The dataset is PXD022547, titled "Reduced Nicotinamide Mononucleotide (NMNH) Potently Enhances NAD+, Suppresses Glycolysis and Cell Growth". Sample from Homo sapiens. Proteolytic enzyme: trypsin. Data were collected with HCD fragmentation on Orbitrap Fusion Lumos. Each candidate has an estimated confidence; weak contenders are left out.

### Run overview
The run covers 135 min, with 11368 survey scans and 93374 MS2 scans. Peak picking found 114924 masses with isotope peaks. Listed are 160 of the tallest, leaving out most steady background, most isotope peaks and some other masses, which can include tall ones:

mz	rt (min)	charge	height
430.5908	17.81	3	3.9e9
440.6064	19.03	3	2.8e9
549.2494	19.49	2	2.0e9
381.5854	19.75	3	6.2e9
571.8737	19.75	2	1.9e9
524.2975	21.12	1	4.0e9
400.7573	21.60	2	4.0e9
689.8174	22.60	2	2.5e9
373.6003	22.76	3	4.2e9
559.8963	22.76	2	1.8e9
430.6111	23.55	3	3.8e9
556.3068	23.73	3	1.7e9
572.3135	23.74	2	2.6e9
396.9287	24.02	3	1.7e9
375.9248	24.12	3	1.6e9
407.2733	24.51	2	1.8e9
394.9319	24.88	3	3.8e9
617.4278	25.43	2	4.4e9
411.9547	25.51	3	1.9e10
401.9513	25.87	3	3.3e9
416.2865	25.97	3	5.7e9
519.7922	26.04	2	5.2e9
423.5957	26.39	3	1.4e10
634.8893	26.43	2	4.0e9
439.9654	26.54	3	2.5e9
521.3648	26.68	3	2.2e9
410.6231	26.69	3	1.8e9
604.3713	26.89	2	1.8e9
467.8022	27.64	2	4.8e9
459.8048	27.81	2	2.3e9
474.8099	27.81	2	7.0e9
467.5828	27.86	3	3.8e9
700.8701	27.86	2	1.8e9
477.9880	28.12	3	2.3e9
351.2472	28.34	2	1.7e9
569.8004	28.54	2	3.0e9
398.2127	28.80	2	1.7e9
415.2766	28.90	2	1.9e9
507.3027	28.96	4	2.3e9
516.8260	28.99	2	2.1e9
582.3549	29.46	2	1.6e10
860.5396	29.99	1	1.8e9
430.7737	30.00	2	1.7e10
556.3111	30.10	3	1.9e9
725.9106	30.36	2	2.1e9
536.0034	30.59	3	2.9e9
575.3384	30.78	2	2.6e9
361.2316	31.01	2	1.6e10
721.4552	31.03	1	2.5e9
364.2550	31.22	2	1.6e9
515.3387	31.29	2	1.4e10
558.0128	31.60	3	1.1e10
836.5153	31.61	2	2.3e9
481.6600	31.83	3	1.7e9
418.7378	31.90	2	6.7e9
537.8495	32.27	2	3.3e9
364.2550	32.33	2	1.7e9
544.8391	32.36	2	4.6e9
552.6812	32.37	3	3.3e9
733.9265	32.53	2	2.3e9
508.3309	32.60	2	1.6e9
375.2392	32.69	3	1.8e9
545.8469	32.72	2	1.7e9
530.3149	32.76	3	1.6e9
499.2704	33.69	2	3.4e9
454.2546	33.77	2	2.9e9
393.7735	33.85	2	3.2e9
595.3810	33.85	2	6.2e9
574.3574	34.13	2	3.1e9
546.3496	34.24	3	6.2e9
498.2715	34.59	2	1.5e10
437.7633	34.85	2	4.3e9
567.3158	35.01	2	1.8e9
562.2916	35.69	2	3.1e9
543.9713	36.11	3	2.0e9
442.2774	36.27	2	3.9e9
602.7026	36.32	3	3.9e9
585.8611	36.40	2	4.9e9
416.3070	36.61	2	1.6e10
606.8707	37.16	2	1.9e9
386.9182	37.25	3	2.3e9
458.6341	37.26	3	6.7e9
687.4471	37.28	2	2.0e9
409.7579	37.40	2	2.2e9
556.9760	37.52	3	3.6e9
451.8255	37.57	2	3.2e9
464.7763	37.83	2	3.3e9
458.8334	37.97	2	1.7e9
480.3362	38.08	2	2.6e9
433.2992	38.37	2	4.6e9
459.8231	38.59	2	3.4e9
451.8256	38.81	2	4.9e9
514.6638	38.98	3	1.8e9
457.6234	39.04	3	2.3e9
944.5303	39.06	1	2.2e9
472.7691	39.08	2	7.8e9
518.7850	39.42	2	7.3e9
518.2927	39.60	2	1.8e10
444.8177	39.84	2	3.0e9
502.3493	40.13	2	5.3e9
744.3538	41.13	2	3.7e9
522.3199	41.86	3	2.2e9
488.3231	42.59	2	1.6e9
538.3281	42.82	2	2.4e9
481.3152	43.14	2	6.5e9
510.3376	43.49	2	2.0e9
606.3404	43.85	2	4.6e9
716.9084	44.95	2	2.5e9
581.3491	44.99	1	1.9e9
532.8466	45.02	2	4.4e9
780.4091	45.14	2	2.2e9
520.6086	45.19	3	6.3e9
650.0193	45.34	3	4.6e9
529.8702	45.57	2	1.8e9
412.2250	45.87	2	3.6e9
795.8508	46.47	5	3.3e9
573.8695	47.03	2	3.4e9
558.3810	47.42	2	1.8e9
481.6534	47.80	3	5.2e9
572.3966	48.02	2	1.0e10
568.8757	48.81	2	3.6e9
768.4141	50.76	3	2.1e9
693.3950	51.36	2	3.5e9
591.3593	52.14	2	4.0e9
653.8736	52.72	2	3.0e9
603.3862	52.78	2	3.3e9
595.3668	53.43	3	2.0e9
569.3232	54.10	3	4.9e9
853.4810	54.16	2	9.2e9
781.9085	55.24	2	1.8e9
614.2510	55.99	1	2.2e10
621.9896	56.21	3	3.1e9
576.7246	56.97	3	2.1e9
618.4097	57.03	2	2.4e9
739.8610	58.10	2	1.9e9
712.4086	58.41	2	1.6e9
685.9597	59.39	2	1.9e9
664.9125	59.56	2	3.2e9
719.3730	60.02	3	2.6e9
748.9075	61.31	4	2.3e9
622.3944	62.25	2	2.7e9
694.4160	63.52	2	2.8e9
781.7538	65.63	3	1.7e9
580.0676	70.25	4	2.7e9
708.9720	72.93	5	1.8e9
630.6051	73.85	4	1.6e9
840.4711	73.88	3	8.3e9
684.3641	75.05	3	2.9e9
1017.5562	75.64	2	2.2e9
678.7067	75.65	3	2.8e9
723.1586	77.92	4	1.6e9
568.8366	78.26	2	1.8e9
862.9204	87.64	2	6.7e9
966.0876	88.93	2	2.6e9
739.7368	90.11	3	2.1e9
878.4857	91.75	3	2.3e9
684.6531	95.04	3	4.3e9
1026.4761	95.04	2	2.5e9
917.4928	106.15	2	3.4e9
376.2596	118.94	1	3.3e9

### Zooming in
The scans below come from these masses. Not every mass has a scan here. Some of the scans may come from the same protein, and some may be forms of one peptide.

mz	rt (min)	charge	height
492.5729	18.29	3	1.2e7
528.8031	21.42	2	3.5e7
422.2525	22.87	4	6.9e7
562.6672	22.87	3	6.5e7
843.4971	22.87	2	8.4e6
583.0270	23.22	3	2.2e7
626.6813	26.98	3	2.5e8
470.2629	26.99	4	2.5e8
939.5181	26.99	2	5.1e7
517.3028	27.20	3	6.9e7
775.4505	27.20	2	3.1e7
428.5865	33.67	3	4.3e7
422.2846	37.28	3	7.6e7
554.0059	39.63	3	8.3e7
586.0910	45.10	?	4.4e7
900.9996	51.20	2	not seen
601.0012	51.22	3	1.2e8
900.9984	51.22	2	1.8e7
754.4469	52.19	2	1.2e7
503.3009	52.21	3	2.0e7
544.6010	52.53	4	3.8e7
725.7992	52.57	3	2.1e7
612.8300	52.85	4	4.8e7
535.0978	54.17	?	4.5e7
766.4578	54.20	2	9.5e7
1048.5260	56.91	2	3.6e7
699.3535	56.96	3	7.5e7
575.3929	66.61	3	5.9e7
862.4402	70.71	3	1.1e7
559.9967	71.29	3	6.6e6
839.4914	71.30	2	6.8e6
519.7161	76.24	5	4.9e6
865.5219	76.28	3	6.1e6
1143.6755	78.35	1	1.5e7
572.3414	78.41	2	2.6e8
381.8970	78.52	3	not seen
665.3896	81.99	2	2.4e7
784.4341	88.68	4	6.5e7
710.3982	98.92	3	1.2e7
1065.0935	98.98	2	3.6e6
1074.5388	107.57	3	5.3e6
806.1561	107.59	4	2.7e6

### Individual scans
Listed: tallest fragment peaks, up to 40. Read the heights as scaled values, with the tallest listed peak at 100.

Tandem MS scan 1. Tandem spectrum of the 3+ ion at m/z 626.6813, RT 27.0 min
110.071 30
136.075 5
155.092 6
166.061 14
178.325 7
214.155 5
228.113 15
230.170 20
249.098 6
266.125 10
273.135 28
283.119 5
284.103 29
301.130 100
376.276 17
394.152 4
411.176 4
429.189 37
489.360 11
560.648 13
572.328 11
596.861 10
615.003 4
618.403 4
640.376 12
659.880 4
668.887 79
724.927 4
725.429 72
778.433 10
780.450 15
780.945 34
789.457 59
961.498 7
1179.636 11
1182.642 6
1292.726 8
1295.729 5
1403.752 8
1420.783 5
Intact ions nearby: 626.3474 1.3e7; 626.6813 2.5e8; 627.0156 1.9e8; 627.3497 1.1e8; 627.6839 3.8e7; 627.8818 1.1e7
Peak annotations:
376.276 → y1
489.360 → y2
618.403 → y3
778.433 → y4
596.861 → y6++
640.376 → y7++
668.887 → y8++
725.429 → y9++
789.457 → y10++
572.328 → y11+++
301.130 → b2
429.189 → b3
659.880 → y8-H2O++
780.450 → y10-H2O++
780.945 → y10-NH3++
283.119 → b2-H2O
411.176 → b3-H2O
273.135 → a2
266.125 → HQ internal
110.071 → imm(H)
136.075 → imm(Y)
230.170 → intact tag
Rank 1: YHQIGSGK(tmt)C(cam)EIK(tmt) 99%
Source protein: Heterogeneous nuclear ribonucleoprotein D-like (HNRNPDL, O14979)

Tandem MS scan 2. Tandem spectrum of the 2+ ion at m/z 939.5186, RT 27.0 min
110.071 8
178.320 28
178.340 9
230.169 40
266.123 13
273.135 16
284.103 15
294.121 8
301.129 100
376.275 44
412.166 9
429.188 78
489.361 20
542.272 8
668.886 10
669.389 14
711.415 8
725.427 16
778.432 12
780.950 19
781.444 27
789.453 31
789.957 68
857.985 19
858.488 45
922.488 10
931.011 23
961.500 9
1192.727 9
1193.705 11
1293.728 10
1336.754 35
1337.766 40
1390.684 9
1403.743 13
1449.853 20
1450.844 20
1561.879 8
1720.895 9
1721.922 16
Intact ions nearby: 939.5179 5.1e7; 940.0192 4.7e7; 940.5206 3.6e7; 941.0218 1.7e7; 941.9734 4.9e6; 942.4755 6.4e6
The same neutral mass as scan 1, at another charge and at about the same time. The peaks in common include that scan's b2, b3, y1, y2, y4, y8++, y9++ and y10++.
Peak annotations:
376.275 → y1
489.361 → y2
778.432 → y4
1336.754 → y8
668.886 → y8++
1449.853 → y9
725.427 → y9++
789.453 → y10++
857.985 → y11++
301.129 → b2
429.188 → b3
542.272 → b4
780.950 → y10-NH3++
412.166 → b3-NH3
273.135 → a2
931.011 → precursor-NH3++
266.123 → HQ internal
110.071 → imm(H)
230.169 → intact tag
669.389 → y8++ 13C
1337.766 → y8 13C
1450.844 → y9 13C
Rank 1: YHQIGSGK(tmt)C(cam)EIK(tmt) 99%
Source protein: Heterogeneous nuclear ribonucleoprotein D-like (HNRNPDL, O14979)

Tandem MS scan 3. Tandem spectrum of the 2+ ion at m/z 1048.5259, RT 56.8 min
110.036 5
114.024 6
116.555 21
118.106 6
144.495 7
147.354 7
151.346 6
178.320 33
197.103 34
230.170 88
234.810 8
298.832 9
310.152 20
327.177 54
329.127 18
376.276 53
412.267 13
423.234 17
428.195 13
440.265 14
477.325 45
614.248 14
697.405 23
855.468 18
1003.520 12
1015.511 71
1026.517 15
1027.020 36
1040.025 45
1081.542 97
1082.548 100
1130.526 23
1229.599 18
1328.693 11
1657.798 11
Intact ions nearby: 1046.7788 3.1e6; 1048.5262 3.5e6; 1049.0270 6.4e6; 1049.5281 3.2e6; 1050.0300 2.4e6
Peak annotations:
376.276 → y1
477.325 → y2
697.405 → y4
855.468 → y6
1015.511 → y7
1130.526 → y8
1229.599 → y9
1328.693 → y10
327.177 → b3
440.265 → b4
1081.542 → b10
310.152 → b3-NH3
423.234 → b4-NH3
412.267 → a4
1040.025 → precursor-NH3++
329.127 → PAC(cam) internal
428.195 → PAC(cam)V internal
230.170 → intact tag
1082.548 → b10 13C
Rank 1: (ac)-AGRLPAC(cam)VVDC(cam)GTGYTK(tmt) 99%
Source protein: Actin-related protein 3 (ACTR3, P61158)

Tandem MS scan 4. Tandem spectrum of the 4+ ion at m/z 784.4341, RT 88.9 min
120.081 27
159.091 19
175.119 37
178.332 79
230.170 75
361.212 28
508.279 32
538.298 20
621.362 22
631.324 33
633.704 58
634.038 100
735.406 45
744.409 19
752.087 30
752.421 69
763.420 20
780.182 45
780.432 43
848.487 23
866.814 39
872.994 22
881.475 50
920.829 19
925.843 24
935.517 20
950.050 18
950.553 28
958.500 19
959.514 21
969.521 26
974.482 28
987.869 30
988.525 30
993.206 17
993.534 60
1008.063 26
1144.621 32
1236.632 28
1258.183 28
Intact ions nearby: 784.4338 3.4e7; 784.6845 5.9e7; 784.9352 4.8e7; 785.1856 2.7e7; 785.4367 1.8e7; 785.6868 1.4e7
Peak annotations:
175.119 → y1
538.298 → y4
881.475 → y7
950.050 → y12++
633.704 → y12+++
361.212 → b1
508.279 → b2
621.362 → b3
735.406 → b5
848.487 → b6
935.517 → b7
1236.632 → b9
752.087 → b14+++
920.829 → b18+++
780.182 → precursor-NH3++++
120.081 → imm(F)
159.091 → imm(W)
230.170 → intact tag
634.038 → y12+++ 13C
752.421 → b14+++ 13C
780.432 → precursor-NH3++++ 13C
950.553 → y12++ 13C
Rank 1: (tmt)-MFIGGLSWDTSK(tmt)K(tmt)DLTEYLSR 99%
Source protein: Heterogeneous nuclear ribonucleoprotein D-like (HNRNPDL, O14979)

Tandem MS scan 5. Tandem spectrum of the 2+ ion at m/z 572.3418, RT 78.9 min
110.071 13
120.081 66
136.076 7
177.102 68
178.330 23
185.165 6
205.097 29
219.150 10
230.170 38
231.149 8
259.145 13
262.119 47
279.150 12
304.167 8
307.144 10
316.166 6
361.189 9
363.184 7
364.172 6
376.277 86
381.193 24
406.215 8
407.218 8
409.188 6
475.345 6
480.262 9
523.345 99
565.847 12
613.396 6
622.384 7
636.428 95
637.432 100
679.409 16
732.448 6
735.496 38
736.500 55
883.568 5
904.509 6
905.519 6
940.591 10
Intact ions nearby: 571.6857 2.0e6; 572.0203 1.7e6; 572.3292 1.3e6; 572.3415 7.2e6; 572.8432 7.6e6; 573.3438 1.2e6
Peak annotations:
376.277 → y1
523.345 → y2
636.428 → y3
735.496 → y4
205.097 → b2
262.119 → b3
409.188 → b4
177.102 → a2
381.193 → a4
304.167 → GFV internal
120.081 → imm(F)
230.170 → intact tag
Rank 1: GFGFVLFK(tmt) 99%
Source protein: Heterogeneous nuclear ribonucleoprotein D-like (HNRNPDL, O14979) (or a close relative)

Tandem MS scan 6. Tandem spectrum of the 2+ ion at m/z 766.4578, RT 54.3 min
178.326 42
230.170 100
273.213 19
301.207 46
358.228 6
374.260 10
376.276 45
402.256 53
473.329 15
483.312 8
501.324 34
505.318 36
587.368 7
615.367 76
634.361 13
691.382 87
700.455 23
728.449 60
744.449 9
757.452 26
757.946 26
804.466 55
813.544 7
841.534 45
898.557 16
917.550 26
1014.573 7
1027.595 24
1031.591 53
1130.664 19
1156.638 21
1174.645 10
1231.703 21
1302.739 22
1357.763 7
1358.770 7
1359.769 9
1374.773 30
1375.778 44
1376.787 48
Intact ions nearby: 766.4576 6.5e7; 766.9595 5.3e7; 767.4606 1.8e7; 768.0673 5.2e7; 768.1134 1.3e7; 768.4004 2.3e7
Peak annotations:
376.276 → y1
505.318 → y2
634.361 → y3
691.382 → y4
804.466 → y5
917.550 → y6
1031.591 → y7
1130.664 → y8
1231.703 → y9
301.207 → b1
402.256 → b2
501.324 → b3
615.367 → b4
728.449 → b5
841.534 → b6
898.557 → b7
1027.595 → b8
1156.638 → b9
1014.573 → y7-NH3
483.312 → b3-H2O
273.213 → a1
374.260 → a2
473.329 → a3
587.368 → a4
700.455 → a5
813.544 → a6
757.452 → precursor-H2O++
757.946 → precursor-NH3++
230.170 → intact tag
Rank 1: (tmt)-ATVNLLGEEK(tmt) 99%
Source protein: Receptor expression-enhancing protein 5 (REEP5, Q00765)

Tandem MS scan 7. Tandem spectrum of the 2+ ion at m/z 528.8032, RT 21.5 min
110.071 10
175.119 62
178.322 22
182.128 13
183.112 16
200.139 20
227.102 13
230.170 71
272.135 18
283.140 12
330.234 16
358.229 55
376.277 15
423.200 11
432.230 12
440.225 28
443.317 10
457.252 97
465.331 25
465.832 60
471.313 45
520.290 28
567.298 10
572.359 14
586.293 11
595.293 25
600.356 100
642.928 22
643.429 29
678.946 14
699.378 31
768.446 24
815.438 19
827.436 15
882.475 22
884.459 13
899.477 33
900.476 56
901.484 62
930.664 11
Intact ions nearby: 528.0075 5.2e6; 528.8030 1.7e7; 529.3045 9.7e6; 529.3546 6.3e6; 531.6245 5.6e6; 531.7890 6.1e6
Peak annotations:
175.119 → y1
457.252 → y4
586.293 → y5
699.378 → y6
358.229 → b1
471.313 → b2
600.356 → b3
768.446 → b5
272.135 → y2-NH3
440.225 → y4-NH3
330.234 → a1
443.317 → a2
572.359 → a3
520.290 → precursor-NH3++
227.102 → EP internal
283.140 → PAN internal
230.170 → intact tag
Rank 1: (tmt)-QIEPANR 99%
Source protein: Anillin (ANLN, Q9NQW6)

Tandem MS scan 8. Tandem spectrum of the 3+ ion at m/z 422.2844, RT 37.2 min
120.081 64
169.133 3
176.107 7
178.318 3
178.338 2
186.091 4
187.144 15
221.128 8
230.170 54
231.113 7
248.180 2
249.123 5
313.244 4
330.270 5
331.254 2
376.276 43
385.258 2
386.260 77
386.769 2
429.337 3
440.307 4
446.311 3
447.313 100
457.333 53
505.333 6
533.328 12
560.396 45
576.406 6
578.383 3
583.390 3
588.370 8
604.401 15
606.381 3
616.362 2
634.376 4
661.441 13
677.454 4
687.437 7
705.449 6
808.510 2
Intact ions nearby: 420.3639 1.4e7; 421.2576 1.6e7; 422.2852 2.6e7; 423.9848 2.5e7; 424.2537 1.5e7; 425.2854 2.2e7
Peak annotations:
376.276 → y1
447.313 → y2
560.396 → y3
661.441 → y4
808.510 → y5
583.390 → y6++
457.333 → b2
604.401 → b3
705.449 → b4
440.307 → b2-NH3
687.437 → b4-H2O
429.337 → a2
576.406 → a3
677.454 → a4
221.128 → FT-CO internal
231.113 → FT-H2O internal
249.123 → FT internal
505.333 → K(tmt)F internal
588.370 → K(tmt)FT-H2O internal
606.381 → K(tmt)FT internal
120.081 → imm(F)
230.170 → intact tag
Rank 1: VK(tmt)FTLAK(tmt) 99%
Source protein: Small ribosomal subunit protein uS4 (RPS9, P46781)

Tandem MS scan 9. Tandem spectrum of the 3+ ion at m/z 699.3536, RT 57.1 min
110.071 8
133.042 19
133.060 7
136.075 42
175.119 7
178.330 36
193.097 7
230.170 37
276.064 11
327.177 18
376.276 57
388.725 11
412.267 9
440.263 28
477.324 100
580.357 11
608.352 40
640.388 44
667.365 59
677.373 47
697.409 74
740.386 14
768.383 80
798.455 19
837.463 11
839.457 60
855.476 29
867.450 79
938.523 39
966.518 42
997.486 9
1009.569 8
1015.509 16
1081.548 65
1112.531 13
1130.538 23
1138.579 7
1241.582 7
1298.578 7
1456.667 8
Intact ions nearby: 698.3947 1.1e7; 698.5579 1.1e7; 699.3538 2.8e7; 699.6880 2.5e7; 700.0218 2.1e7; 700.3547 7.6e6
Same neutral mass as scan 3, at another charge and at about the same time. Recurring here: that scan's b4, b10, y1, y2, y4, y6, y7 and y8.
Peak annotations:
376.276 → y1
477.324 → y2
640.388 → y3
697.409 → y4
798.455 → y5
855.476 → y6
1015.509 → y7
1130.538 → y8
327.177 → b3
440.263 → b4
608.352 → b6
768.383 → b7
867.450 → b8
966.518 → b9
1081.548 → b10
1241.582 → b11
1456.667 → b14
837.463 → y6-H2O
1112.531 → y8-H2O
412.267 → a4
580.357 → a6
740.386 → a7
839.457 → a8
938.523 → a9
276.064 → DC(cam) internal
133.042 → imm(C(cam))
136.075 → imm(Y)
230.170 → intact tag
Rank 1: (ac)-AGRLPAC(cam)VVDC(cam)GTGYTK(tmt) 99%
Source protein: Actin-related protein 3 (ACTR3, P61158)

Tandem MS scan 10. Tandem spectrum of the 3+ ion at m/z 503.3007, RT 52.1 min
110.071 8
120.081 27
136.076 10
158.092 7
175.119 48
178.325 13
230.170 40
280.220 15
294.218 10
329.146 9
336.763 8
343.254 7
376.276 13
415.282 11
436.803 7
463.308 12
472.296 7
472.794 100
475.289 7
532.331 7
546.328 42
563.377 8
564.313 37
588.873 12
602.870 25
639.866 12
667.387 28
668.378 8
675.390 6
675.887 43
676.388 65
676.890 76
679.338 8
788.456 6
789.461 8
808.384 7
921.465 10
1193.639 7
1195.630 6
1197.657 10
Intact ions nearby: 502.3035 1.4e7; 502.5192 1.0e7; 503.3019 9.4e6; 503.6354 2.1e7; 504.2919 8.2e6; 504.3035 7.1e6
Peak annotations:
175.119 → y1
564.313 → y4
679.338 → y5
808.384 → y6
921.465 → y7
294.218 → b1++
415.282 → b3++
472.794 → b4++
546.328 → b5++
602.870 → b6++
667.387 → b7++
158.092 → y1-NH3
120.081 → imm(F)
230.170 → intact tag
Rank 1: (tmt)-K(tmt)IEDFLER 99%
Source protein: Small ribosomal subunit protein uS4 (RPS9, P46781)

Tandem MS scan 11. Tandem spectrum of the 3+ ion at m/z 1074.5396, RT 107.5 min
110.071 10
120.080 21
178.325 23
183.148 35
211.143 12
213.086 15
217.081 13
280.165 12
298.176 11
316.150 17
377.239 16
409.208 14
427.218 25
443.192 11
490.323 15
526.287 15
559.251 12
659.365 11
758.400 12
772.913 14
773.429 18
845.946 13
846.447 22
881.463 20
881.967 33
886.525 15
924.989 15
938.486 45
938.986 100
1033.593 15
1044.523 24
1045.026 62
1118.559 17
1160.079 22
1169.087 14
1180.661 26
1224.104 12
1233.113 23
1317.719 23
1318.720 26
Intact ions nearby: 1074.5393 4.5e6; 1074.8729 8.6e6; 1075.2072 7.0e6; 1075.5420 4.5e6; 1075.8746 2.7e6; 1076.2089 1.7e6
Peak annotations:
758.400 → y7
377.239 → b1
490.323 → b2
886.525 → b6
1033.593 → b7
1180.661 → b8
1317.719 → b9
659.365 → b9++
845.946 → b12++
881.463 → b13++
938.486 → b14++
1044.523 → b16++
1160.079 → b18-NH3++
1224.104 → b19-NH3++
280.165 → PIS-H2O internal
298.176 → PIS internal
316.150 → SEV internal
427.218 → PISE internal
526.287 → PISEV internal
559.251 → PEFAN internal
110.071 → imm(H)
120.080 → imm(F)
846.447 → b12++ 13C
881.967 → b13++ 13C
1318.720 → b9 13C
Rank 1: (tmt)-FLGPEIFFHPEFANPDFTQPISEVVD 90%
Source protein: Actin-related protein 3 (ACTR3, P61158)

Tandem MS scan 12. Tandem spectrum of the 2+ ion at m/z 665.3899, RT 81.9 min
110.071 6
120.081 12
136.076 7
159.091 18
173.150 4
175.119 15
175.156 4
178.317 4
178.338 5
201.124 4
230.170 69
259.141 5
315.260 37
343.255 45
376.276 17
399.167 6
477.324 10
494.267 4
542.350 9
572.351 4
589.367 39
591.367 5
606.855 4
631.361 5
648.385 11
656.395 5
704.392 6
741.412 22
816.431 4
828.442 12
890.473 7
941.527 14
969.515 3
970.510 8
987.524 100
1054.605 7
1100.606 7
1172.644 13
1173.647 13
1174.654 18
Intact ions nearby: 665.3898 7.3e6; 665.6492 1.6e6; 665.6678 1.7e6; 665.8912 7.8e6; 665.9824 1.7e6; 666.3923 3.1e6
Peak annotations:
175.119 → y1
589.367 → y5
704.392 → y6
890.473 → y7
987.524 → y8
494.267 → y8++
343.255 → b1
741.412 → b4
828.442 → b5
941.527 → b6
1054.605 → b7
259.141 → y2-NH3
969.515 → y8-H2O
315.260 → a1
201.124 → SL internal
399.167 → PWD internal
159.091 → imm(W)
230.170 → intact tag
Rank 1: (tmt)-LPWDSLLTR 99%
Source protein: Eukaryotic translation initiation factor 2D (EIF2D, P41214)

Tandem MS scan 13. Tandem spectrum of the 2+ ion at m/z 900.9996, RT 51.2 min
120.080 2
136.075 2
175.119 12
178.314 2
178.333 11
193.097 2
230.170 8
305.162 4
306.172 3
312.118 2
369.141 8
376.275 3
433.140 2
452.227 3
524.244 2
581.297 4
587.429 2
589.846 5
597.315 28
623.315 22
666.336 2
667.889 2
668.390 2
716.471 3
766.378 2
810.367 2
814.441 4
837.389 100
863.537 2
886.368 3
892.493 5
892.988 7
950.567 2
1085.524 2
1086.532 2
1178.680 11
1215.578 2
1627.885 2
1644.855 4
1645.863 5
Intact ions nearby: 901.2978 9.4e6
Peak annotations:
175.119 → y1
524.244 → y4
623.315 → y5
1085.524 → y9
587.429 → b1
716.471 → b2
863.537 → b3
950.567 → b4
1178.680 → b6
589.846 → b6++
667.889 → b8++
892.493 → precursor-NH3++
120.080 → imm(F)
136.075 → imm(Y)
230.170 → intact tag
668.390 → b8++ 13C
892.988 → precursor-NH3++ 13C
1086.532 → y9 13C
Rank 1: (tmt)-K(tmt)EFSIDVGYER 99%
Source protein: Actin-related protein 3 (ACTR3, P61158)

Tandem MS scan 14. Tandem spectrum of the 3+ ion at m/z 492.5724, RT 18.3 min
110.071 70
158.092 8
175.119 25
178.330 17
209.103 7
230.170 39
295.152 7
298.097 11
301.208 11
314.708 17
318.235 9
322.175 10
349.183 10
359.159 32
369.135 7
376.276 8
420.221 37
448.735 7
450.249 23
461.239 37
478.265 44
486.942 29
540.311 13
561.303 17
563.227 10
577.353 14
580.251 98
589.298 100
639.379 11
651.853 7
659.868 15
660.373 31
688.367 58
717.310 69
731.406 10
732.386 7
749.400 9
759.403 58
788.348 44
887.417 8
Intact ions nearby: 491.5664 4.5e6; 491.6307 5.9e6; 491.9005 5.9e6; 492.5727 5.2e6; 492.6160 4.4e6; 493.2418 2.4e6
Peak annotations:
175.119 → y1
349.183 → y3
420.221 → y4
580.251 → y5
717.310 → y6
359.159 → y6++
788.348 → y7
887.417 → y8
301.208 → b1
461.239 → b2
589.298 → b3
688.367 → b4
759.403 → b5
448.735 → b6++
158.092 → y1-NH3
563.227 → y5-NH3
561.303 → a3
660.373 → a4
731.406 → a5
209.103 → AH internal
298.097 → HC(cam) internal
369.135 → AHC(cam) internal
110.071 → imm(H)
230.170 → intact tag
Rank 1: (tmt)-AC(cam)QVAHC(cam)ASSR 99%
Source protein: CREB-binding protein (CREBBP, Q92793)

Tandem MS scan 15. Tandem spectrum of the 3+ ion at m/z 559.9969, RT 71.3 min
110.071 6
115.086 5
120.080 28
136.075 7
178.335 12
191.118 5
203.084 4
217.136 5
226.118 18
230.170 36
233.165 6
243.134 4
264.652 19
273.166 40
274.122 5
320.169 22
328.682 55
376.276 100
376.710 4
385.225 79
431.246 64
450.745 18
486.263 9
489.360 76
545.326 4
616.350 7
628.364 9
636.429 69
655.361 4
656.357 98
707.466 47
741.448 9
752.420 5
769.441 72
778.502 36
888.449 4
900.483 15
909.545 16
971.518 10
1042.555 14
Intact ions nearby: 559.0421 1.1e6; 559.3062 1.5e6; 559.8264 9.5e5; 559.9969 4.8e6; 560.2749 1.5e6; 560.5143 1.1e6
Peak annotations:
376.276 → y1
489.360 → y2
636.429 → y3
707.466 → y4
778.502 → y5
909.545 → y6
431.246 → b2
656.357 → b4
769.441 → b5
900.483 → b6
971.518 → b7
1042.555 → b8
752.420 → b5-NH3
628.364 → a4
741.448 → a5
203.084 → MA internal
226.118 → PQ internal
274.122 → MAA internal
120.080 → imm(F)
230.170 → intact tag
Rank 1: (tmt)-SNPQLMAAFIK(tmt) 99%
Source protein: CREB-binding protein (CREBBP, Q92793)

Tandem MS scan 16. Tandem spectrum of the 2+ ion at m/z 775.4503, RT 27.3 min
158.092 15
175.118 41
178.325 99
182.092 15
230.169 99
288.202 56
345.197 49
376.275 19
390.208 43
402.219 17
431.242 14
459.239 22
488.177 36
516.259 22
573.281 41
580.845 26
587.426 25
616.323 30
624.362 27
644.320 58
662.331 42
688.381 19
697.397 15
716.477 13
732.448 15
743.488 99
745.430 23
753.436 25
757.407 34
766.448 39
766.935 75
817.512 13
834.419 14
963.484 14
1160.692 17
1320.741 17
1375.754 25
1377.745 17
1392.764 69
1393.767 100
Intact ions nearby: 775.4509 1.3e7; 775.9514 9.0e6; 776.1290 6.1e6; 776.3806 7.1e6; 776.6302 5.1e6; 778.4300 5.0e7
Peak annotations:
175.118 → y1
390.208 → y4
834.419 → y8
963.484 → y9
587.426 → b1
716.477 → b2
817.512 → b3
1160.692 → b6
580.845 → b6++
624.362 → b7++
1375.754 → b9
688.381 → b9++
158.092 → y1-NH3
766.448 → precursor-H2O++
766.935 → precursor-NH3++
230.169 → intact tag
Rank 1: (tmt)-K(tmt)ETITESAGR 99%
Source protein: Calcium load-activated calcium channel (TMCO1, Q9UM00)

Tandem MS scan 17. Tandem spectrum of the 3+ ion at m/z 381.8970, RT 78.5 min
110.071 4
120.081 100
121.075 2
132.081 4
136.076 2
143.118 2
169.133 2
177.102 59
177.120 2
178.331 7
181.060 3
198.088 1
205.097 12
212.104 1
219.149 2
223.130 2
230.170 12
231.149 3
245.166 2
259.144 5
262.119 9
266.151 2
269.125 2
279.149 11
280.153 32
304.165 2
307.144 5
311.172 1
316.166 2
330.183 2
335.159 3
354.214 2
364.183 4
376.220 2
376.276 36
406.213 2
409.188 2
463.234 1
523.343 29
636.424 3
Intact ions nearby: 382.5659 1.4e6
Same neutral mass as scan 5, in a different charge state and at about the same time. Shared peaks include that scan's b2, b3, b4, y1, y2 and y3.
Peak annotations:
376.276 → y1
523.343 → y2
636.424 → y3
205.097 → b2
262.119 → b3
409.188 → b4
177.102 → a2
376.220 → precursor-NH3+++
304.165 → GFV internal
120.081 → imm(F)
230.170 → intact tag
Rank 1: GFGFVLFK(tmt) 99%
Source protein: Heterogeneous nuclear ribonucleoprotein D-like (HNRNPDL, O14979) (or a close relative)

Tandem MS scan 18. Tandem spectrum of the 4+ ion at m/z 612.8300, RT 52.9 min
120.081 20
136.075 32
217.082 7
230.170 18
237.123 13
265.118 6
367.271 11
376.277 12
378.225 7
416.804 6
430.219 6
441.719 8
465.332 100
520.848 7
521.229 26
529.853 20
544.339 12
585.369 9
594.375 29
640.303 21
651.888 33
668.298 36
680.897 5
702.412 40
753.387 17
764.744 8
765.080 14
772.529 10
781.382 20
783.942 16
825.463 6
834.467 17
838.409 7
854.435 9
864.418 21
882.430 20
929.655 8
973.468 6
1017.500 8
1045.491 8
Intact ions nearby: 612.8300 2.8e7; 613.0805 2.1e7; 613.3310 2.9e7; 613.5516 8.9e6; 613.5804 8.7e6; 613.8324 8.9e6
Peak annotations:
376.277 → y1
367.271 → y2++
416.804 → y3++
929.655 → y4
465.332 → y4++
529.853 → y5++
594.375 → y6++
651.888 → y7++
702.412 → y8++
783.942 → y9++
834.467 → y10++
764.744 → y15+++
521.229 → b4
668.298 → b5
781.382 → b6
882.430 → b7
441.719 → b7++
1045.491 → b8
520.848 → y5-H2O++
585.369 → y6-H2O++
825.463 → y10-H2O++
864.418 → b7-H2O
640.303 → a5
753.387 → a6
854.435 → a7
1017.500 → a8
217.082 → TD internal
237.123 → TY-CO internal
265.118 → TY internal
120.081 → imm(F)
136.075 → imm(Y)
230.170 → intact tag
765.080 → y15+++ 13C
Rank 1: RGFC(cam)FITYTDEEPVK(tmt)K(tmt) 99%
Source protein: Heterogeneous nuclear ribonucleoprotein D-like (HNRNPDL, O14979)

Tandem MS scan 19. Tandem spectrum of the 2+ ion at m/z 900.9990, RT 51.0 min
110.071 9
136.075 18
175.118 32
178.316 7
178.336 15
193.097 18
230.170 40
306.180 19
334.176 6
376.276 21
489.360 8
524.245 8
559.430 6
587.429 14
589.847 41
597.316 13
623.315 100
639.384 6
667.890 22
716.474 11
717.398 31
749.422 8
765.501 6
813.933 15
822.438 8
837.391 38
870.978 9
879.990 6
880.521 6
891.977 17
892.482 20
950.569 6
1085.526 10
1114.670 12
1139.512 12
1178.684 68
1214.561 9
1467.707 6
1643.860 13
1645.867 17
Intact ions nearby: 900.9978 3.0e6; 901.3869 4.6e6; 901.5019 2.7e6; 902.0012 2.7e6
Same precursor as scan 13 and at about the same time. The peaks in common include scan 13's b4, b6, b6++, b8++, y1, y4, y5 and y9.
Peak annotations:
175.118 → y1
524.245 → y4
623.315 → y5
1085.526 → y9
1214.561 → y10
587.429 → b1
716.474 → b2
950.569 → b4
1178.684 → b6
589.847 → b6++
639.384 → b7++
667.890 → b8++
749.422 → b9++
813.933 → b10++
559.430 → a1
892.482 → precursor-NH3++
136.075 → imm(Y)
230.170 → intact tag
Rank 1: (tmt)-K(tmt)EFSIDVGYER 99%
Source protein: Actin-related protein 3 (ACTR3, P61158)

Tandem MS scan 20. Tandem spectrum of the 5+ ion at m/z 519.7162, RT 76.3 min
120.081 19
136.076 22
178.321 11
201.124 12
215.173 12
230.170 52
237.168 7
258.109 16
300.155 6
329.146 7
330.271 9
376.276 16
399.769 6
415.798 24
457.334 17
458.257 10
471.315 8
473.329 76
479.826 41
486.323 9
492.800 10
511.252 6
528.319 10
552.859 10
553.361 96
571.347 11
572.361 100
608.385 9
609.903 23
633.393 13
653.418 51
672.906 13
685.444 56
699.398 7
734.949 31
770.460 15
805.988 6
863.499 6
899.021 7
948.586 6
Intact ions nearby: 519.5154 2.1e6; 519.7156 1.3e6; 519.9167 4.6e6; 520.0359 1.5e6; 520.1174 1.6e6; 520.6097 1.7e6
Peak annotations:
376.276 → y1
473.329 → y2
237.168 → y2++
415.798 → y3++
479.826 → y4++
553.361 → y5++
609.903 → y6++
653.418 → y7++
734.949 → y8++
805.988 → y10++
863.499 → y11++
899.021 → y12++
457.334 → b2
572.361 → b3
685.444 → b4
399.769 → b5++
492.800 → b7++
528.319 → b8++
471.315 → y4-NH3++
330.271 → a1
201.124 → SI internal
258.109 → ADA internal
300.155 → IAD internal
329.146 → ADAA internal
486.323 → QK(tmt) internal
511.252 → YSIF internal
633.393 → FQK(tmt) internal
120.081 → imm(F)
136.076 → imm(Y)
230.170 → intact tag
Rank 1: K(tmt)VDIIADAAYSIFQK(tmt)PK(tmt) 99%
Source protein: Hydroxysteroid dehydrogenase-like protein 2 (HSDL2, Q6YN16)

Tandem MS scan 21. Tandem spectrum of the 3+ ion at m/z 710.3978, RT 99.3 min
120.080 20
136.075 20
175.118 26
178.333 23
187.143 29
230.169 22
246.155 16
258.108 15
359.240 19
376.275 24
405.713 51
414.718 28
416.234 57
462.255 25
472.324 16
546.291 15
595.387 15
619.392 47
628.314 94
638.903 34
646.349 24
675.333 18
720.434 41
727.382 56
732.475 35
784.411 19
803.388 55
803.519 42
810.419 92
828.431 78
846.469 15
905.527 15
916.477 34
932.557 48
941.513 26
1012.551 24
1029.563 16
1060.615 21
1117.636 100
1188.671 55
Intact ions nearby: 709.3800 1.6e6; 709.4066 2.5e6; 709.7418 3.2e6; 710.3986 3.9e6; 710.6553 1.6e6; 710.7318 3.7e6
Peak annotations:
175.118 → y1
246.155 → y2
359.240 → y3
472.324 → y4
619.392 → y5
732.475 → y6
803.519 → y7
932.557 → y8
1060.615 → y9
1117.636 → y10
1188.671 → y11
416.234 → b2
628.314 → b4
727.382 → b5
828.431 → b6
941.513 → b7
1012.551 → b8
810.419 → b6-H2O
258.108 → QE internal
120.080 → imm(F)
230.169 → intact tag
Rank 1: (tmt)-ADPDVTLAGQEAIFILAR 99%
Source protein: DNA polymerase epsilon subunit 4 (POLE4, Q9NR33)

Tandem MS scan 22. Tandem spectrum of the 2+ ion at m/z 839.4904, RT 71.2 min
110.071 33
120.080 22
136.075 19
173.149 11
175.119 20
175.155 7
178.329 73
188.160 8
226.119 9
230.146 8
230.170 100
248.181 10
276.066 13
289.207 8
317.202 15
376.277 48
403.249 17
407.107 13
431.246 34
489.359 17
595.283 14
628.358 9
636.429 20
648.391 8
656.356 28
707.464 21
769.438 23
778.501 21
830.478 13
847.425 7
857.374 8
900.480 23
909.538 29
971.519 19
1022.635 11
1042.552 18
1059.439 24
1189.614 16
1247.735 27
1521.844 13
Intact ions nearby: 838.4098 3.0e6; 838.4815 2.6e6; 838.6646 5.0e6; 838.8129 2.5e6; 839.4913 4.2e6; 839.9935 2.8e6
The same neutral mass as scan 15, at another charge and at about the same time. Recurring here: that scan's b7, b8, y1, y2, y3, y4, y5 and y6.
Peak annotations:
376.277 → y1
489.359 → y2
636.429 → y3
707.464 → y4
778.501 → y5
909.538 → y6
1022.635 → y7
1247.735 → y9
317.202 → b1
431.246 → b2
656.356 → b4
769.438 → b5
900.480 → b6
971.519 → b7
1042.552 → b8
1189.614 → b9
289.207 → a1
403.249 → a2
628.358 → a4
830.478 → precursor-H2O++
226.119 → PQ internal
120.080 → imm(F)
230.170 → intact tag
Rank 1: (tmt)-SNPQLMAAFIK(tmt) 99%
Source protein: CREB-binding protein (CREBBP, Q92793)

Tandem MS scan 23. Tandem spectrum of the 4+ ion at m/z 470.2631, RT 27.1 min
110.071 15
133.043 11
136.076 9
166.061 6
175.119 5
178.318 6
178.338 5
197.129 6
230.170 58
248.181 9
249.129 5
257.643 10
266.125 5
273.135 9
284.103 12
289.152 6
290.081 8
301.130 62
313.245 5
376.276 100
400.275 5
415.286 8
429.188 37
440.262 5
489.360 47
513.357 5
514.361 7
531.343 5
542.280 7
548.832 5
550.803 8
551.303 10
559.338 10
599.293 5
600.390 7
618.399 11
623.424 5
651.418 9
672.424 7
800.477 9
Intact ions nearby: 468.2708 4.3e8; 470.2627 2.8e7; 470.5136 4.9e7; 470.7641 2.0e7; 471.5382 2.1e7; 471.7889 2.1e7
The same neutral mass as scan 2, at another charge and at about the same time. The peaks in common include scan 2's b2, b3, y1 and y2.
Peak annotations:
376.276 → y1
489.360 → y2
618.399 → y3
301.130 → b2
429.188 → b3
599.293 → b5
550.803 → b8++
600.390 → y3-H2O
559.338 → y5-H2O++
273.135 → a2
266.125 → HQ internal
290.081 → C(cam)E internal
415.286 → GK(tmt) internal
110.071 → imm(H)
133.043 → imm(C(cam))
136.076 → imm(Y)
230.170 → intact tag
551.303 → b8++ 13C
Rank 1: YHQIGSGK(tmt)C(cam)EIK(tmt) 99%
Source protein: Heterogeneous nuclear ribonucleoprotein D-like (HNRNPDL, O14979)

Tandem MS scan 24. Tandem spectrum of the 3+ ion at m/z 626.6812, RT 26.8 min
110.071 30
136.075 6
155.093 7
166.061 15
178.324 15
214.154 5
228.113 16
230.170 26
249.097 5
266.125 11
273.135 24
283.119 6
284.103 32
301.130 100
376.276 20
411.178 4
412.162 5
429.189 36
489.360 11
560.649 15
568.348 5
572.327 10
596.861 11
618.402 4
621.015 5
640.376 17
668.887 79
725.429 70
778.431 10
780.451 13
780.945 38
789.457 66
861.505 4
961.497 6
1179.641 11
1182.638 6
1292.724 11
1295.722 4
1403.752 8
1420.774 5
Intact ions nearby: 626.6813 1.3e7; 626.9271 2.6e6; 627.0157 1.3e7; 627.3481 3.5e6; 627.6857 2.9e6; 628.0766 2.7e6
Same precursor as scan 1 and at about the same time. Recurring here: that scan's y3, y4, y6++, y7++, y8++, y9++, y10++ and y11+++.
Peak annotations:
376.276 → y1
489.360 → y2
618.402 → y3
778.431 → y4
568.348 → y5++
596.861 → y6++
640.376 → y7++
668.887 → y8++
725.429 → y9++
789.457 → y10++
572.327 → y11+++
301.130 → b2
429.189 → b3
780.451 → y10-H2O++
780.945 → y10-NH3++
283.119 → b2-H2O
411.178 → b3-H2O
412.162 → b3-NH3
273.135 → a2
266.125 → HQ internal
110.071 → imm(H)
136.075 → imm(Y)
230.170 → intact tag
Rank 1: YHQIGSGK(tmt)C(cam)EIK(tmt) 99%
Source protein: Heterogeneous nuclear ribonucleoprotein D-like (HNRNPDL, O14979)

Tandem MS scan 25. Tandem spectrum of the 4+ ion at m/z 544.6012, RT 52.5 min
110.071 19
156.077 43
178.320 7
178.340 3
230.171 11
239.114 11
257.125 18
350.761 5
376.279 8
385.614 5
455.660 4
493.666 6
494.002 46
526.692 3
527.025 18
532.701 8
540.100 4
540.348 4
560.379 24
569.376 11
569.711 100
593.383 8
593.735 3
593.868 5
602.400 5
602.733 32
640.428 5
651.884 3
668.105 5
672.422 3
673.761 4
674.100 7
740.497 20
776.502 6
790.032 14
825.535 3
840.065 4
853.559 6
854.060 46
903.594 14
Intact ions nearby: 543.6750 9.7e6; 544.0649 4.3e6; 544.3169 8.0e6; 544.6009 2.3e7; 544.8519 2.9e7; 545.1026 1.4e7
Peak annotations:
156.077 → y1
257.125 → y2
350.761 → b2++
385.614 → b4+++
455.660 → b6+++
740.497 → b7++
494.002 → b7+++
790.032 → b8++
527.025 → b8+++
854.060 → b9++
569.711 → b9+++
903.594 → b10++
602.733 → b10+++
640.428 → b11+++
239.114 → y2-H2O
540.100 → precursor-H2O++++
540.348 → precursor-NH3++++
110.071 → imm(H)
230.171 → intact tag
Rank 1: (tmt)-LK(tmt)PK(tmt)PIDVQVITH 99%
Source protein: Actin-related protein 3 (ACTR3, P61158)

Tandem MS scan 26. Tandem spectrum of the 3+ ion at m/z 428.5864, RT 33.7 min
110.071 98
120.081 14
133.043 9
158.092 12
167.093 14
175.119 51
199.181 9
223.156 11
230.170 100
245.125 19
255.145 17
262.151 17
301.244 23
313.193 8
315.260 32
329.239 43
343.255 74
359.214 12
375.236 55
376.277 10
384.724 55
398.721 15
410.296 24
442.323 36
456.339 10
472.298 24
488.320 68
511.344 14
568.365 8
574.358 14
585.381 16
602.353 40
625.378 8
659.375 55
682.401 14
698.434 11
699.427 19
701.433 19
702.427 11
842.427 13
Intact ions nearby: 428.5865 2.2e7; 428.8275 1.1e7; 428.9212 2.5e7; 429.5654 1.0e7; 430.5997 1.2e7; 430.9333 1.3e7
Peak annotations:
175.119 → y1
262.151 → y2
375.236 → y3
488.320 → y4
625.378 → y5
313.193 → y5++
682.401 → y6
842.427 → y7
343.255 → b1
442.323 → b2
602.353 → b3
659.375 → b4
398.721 → b5++
158.092 → y1-NH3
245.125 → y2-NH3
315.260 → a1
574.358 → a3
110.071 → imm(H)
133.043 → imm(C(cam))
230.170 → intact tag
Rank 1: (tmt)-LVC(cam)GHIISR 99%
Source protein: E3 ubiquitin-protein transferase RMND5A (RMND5A, Q9H871)

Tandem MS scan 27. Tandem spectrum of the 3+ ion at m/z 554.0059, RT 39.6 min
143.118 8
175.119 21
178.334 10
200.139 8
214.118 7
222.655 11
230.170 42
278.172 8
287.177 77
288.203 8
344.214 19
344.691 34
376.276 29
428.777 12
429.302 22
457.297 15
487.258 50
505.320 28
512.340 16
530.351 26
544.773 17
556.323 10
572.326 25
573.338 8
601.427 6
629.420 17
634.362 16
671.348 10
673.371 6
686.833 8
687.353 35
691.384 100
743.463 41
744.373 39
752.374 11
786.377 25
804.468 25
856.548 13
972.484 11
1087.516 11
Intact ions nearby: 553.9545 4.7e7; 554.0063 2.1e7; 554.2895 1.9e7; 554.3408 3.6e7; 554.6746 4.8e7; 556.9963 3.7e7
Relative to scan 6, this peptide measures about 128.09 Da heavier. The peaks in common include scan 6's y1, y2, y3, y4 and y5. Shifted by that mass: that scan's b1 to 429.302 (b2 here), b2 to 530.351 (b3 here), b3 to 629.420 (b4 here), b4 to 743.463 (b5 here), b5 to 856.548 (b6 here).
Peak annotations:
376.276 → y1
505.320 → y2
634.362 → y3
691.384 → y4
804.468 → y5
429.302 → b2
530.351 → b3
629.420 → b4
743.463 → b5
856.548 → b6
428.777 → b6++
673.371 → y4-H2O
512.340 → b3-H2O
601.427 → a4
230.170 → intact tag
Rank 1: K(tmt)ATVNLLGEEK(tmt) 98%
Source protein: Receptor expression-enhancing protein 5 (REEP5, Q00765)

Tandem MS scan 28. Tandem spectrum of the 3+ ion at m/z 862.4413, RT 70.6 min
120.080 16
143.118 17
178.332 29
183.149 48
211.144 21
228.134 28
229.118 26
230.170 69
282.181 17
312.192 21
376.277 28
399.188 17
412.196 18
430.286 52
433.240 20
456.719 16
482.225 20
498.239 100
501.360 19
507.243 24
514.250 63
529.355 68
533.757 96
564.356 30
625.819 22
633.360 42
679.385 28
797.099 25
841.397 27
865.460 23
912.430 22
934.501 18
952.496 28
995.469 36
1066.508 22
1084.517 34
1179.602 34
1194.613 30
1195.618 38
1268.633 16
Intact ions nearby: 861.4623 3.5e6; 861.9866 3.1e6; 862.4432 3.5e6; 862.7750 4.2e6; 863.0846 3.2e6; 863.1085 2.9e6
Peak annotations:
376.277 → y1
564.356 → y3
679.385 → y4
865.460 → y5
433.240 → y5++
952.496 → y6
120.080 → imm(F)
230.170 → intact tag
Rank 1: NQQDDGK(tmt)MFIGGLSWDTSK(tmt) 90%
Source protein: Heterogeneous nuclear ribonucleoprotein D-like (HNRNPDL, O14979)

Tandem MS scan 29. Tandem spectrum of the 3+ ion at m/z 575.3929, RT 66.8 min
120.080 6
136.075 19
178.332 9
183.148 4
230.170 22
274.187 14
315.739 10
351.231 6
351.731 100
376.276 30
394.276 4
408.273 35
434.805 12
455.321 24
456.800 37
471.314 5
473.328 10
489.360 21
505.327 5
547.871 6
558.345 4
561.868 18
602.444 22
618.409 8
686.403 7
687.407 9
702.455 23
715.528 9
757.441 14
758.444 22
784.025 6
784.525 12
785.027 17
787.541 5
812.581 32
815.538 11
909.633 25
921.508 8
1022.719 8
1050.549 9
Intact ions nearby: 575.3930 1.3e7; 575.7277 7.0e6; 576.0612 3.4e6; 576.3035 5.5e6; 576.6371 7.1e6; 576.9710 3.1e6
Peak annotations:
376.276 → y1
489.360 → y2
602.444 → y3
715.528 → y4
812.581 → y5
909.633 → y6
455.321 → y6++
1022.719 → y7
702.455 → b2
351.731 → b2++
815.538 → b3
408.273 → b3++
456.800 → b4++
505.327 → b5++
561.868 → b6++
618.409 → b7++
787.541 → a3
230.170 → intact tag
Rank 1: (tmt)-K(tmt)DLPPLLLK(tmt) 99%
Source protein: RNA cytidine acetyltransferase (NAT10, Q9H0A0)

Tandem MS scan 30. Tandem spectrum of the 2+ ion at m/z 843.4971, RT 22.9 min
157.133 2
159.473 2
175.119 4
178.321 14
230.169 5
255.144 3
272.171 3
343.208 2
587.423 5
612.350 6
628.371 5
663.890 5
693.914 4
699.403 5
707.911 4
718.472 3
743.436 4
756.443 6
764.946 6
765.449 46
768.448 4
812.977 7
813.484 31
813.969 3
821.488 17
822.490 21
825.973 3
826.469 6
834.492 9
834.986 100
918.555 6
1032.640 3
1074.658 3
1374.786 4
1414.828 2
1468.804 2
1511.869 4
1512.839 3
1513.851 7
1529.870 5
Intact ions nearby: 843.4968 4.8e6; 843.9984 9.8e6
Peak annotations:
175.119 → y1
272.171 → y2
343.208 → y3
612.350 → y6
768.448 → y7
587.423 → b1
718.472 → b2
918.555 → b4
1074.658 → b5
1414.828 → b9
707.911 → b9++
1511.869 → b10
756.443 → b10++
255.144 → y2-NH3
628.371 → b7-NH3++
663.890 → b8-NH3++
699.403 → b9-NH3++
834.492 → precursor-H2O++
834.986 → precursor-NH3++
230.169 → intact tag
Rank 1: (tmt)-K(tmt)MAERPTAAPR 99%
Source protein: Anillin (ANLN, Q9NQW6)

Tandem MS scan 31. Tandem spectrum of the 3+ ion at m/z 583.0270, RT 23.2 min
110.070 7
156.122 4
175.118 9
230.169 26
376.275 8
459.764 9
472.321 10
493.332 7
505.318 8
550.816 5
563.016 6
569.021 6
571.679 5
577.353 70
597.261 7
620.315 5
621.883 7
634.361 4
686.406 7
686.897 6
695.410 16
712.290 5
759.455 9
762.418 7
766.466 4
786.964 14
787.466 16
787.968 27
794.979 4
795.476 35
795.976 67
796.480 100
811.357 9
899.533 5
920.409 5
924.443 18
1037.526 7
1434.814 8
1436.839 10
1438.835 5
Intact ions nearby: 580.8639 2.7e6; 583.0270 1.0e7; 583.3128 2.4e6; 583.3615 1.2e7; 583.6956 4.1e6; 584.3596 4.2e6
Peak annotations:
376.275 → y1
505.318 → y2
634.361 → y3
762.418 → y4
459.764 → y5++
493.332 → b4++
621.883 → b6++
686.406 → b7++
577.353 → precursor-NH3+++
230.169 → intact tag
Rank 1: (tmt)-K(tmt)IERQEEK(tmt) 95%
Source protein: Calcium load-activated calcium channel (TMCO1, Q9UM00)

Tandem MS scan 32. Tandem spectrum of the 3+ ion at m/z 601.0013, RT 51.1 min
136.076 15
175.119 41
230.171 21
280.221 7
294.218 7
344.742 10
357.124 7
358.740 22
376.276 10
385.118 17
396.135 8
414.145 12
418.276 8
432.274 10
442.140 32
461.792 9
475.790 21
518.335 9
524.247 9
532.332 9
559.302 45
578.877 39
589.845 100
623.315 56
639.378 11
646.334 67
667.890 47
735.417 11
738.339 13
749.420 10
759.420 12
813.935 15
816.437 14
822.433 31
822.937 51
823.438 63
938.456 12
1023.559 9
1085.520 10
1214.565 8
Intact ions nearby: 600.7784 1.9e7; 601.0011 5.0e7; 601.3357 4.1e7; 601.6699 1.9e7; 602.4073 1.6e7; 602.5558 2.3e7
Same neutral mass as scan 19, in a different charge state and at about the same time. The peaks in common include scan 19's b8++, b9++, b10++, y1, y4, y5, y9 and y10.
Peak annotations:
175.119 → y1
524.247 → y4
623.315 → y5
738.339 → y6
938.456 → y8
1085.520 → y9
1214.565 → y10
294.218 → b1++
358.740 → b2++
432.274 → b3++
475.790 → b4++
532.332 → b5++
589.845 → b6++
639.378 → b7++
667.890 → b8++
749.420 → b9++
813.935 → b10++
136.076 → imm(Y)
230.171 → intact tag
Rank 1: (tmt)-K(tmt)EFSIDVGYER 99%
Source protein: Actin-related protein 3 (ACTR3, P61158)

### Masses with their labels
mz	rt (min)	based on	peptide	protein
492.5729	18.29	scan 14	(tmt)-AC(cam)QVAHC(cam)ASSR	CREBBP
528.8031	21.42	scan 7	(tmt)-QIEPANR	ANLN
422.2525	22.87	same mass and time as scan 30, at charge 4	(tmt)-K(tmt)MAERPTAAPR	ANLN
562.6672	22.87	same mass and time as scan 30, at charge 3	(tmt)-K(tmt)MAERPTAAPR	ANLN
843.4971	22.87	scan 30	(tmt)-K(tmt)MAERPTAAPR	ANLN
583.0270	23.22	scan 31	(tmt)-K(tmt)IERQEEK(tmt)	TMCO1
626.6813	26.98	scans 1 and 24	YHQIGSGK(tmt)C(cam)EIK(tmt)	HNRNPDL
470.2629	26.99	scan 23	YHQIGSGK(tmt)C(cam)EIK(tmt)	HNRNPDL
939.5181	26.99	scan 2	YHQIGSGK(tmt)C(cam)EIK(tmt)	HNRNPDL
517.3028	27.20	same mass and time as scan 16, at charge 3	(tmt)-K(tmt)ETITESAGR	TMCO1
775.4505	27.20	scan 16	(tmt)-K(tmt)ETITESAGR	TMCO1
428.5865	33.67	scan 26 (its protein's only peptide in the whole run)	(tmt)-LVC(cam)GHIISR	RMND5A (rests on one peptide)
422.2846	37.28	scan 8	VK(tmt)FTLAK(tmt)	RPS9
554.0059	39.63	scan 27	K(tmt)ATVNLLGEEK(tmt)	REEP5
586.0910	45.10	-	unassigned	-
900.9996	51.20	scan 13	(tmt)-K(tmt)EFSIDVGYER	ACTR3
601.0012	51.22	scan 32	(tmt)-K(tmt)EFSIDVGYER	ACTR3
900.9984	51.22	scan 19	(tmt)-K(tmt)EFSIDVGYER	ACTR3
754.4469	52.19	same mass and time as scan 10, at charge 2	(tmt)-K(tmt)IEDFLER	RPS9
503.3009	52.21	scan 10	(tmt)-K(tmt)IEDFLER	RPS9
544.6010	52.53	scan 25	(tmt)-LK(tmt)PK(tmt)PIDVQVITH	ACTR3
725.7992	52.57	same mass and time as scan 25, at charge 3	(tmt)-LK(tmt)PK(tmt)PIDVQVITH	ACTR3
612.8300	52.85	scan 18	RGFC(cam)FITYTDEEPVK(tmt)K(tmt)	HNRNPDL
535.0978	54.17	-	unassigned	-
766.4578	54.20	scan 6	(tmt)-ATVNLLGEEK(tmt)	REEP5
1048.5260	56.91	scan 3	(ac)-AGRLPAC(cam)VVDC(cam)GTGYTK(tmt)	ACTR3
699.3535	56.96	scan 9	(ac)-AGRLPAC(cam)VVDC(cam)GTGYTK(tmt)	ACTR3
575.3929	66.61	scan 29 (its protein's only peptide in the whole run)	(tmt)-K(tmt)DLPPLLLK(tmt)	NAT10 (rests on one peptide)
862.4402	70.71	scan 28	NQQDDGK(tmt)MFIGGLSWDTSK(tmt)	HNRNPDL
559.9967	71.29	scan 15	(tmt)-SNPQLMAAFIK(tmt)	CREBBP
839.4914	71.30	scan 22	(tmt)-SNPQLMAAFIK(tmt)	CREBBP
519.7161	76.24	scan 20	K(tmt)VDIIADAAYSIFQK(tmt)PK(tmt)	HSDL2
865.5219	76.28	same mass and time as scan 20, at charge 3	K(tmt)VDIIADAAYSIFQK(tmt)PK(tmt)	HSDL2
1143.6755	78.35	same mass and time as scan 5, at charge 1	GFGFVLFK(tmt)	HNRNPDL (or a close relative)
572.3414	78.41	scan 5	GFGFVLFK(tmt)	HNRNPDL (or a close relative)
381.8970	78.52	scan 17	GFGFVLFK(tmt)	HNRNPDL (or a close relative)
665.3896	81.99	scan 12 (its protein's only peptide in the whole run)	(tmt)-LPWDSLLTR	EIF2D (rests on one peptide)
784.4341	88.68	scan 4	(tmt)-MFIGGLSWDTSK(tmt)K(tmt)DLTEYLSR	HNRNPDL
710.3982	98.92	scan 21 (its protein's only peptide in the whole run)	(tmt)-ADPDVTLAGQEAIFILAR	POLE4 (rests on one peptide)
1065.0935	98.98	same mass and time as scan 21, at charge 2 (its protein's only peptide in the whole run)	(tmt)-ADPDVTLAGQEAIFILAR	POLE4 (rests on one peptide)
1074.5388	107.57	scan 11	(tmt)-FLGPEIFFHPEFANPDFTQPISEVVD	ACTR3
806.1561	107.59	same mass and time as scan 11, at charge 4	(tmt)-FLGPEIFFHPEFANPDFTQPISEVVD	ACTR3

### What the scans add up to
- Scans 1, 2, 4, 5, 17, 18, 23, 24 and 28: 5 peptides of Heterogeneous nuclear ribonucleoprotein D-like (HNRNPDL, O14979). These scans cover residues 143-170, 190-197, 274-289 and 295-306 of its 420 residues. 1 of the peptides could also come from a close relative.
- Scans 3, 9, 11, 13, 19, 25 and 32: 4 peptides of Actin-related protein 3 (ACTR3, P61158). These scans cover residues 2-18, 265-301 and 358-370 of its 418 residues.
- Scans 6 and 27: 2 peptides of Receptor expression-enhancing protein 5 (REEP5, Q00765). These scans cover residues 176-186 of its 189 residues.
- Scans 7 and 30: 2 peptides of Anillin (ANLN, Q9NQW6). These scans cover residues 22-32 and 1041-1047 of its 1124 residues.
- Scans 8 and 10: 2 peptides of Small ribosomal subunit protein uS4 (RPS9, P46781). These scans cover residues 46-52 and 101-108 of its 194 residues.
- Scans 14, 15 and 22: 2 peptides of CREB-binding protein (CREBBP, Q92793). These scans cover residues 403-413 and 2092-2102 of its 2442 residues.
- Scans 16 and 31: 2 peptides of Calcium load-activated calcium channel (TMCO1, Q9UM00). These scans cover residues 105-114 and 119-126 of its 239 residues.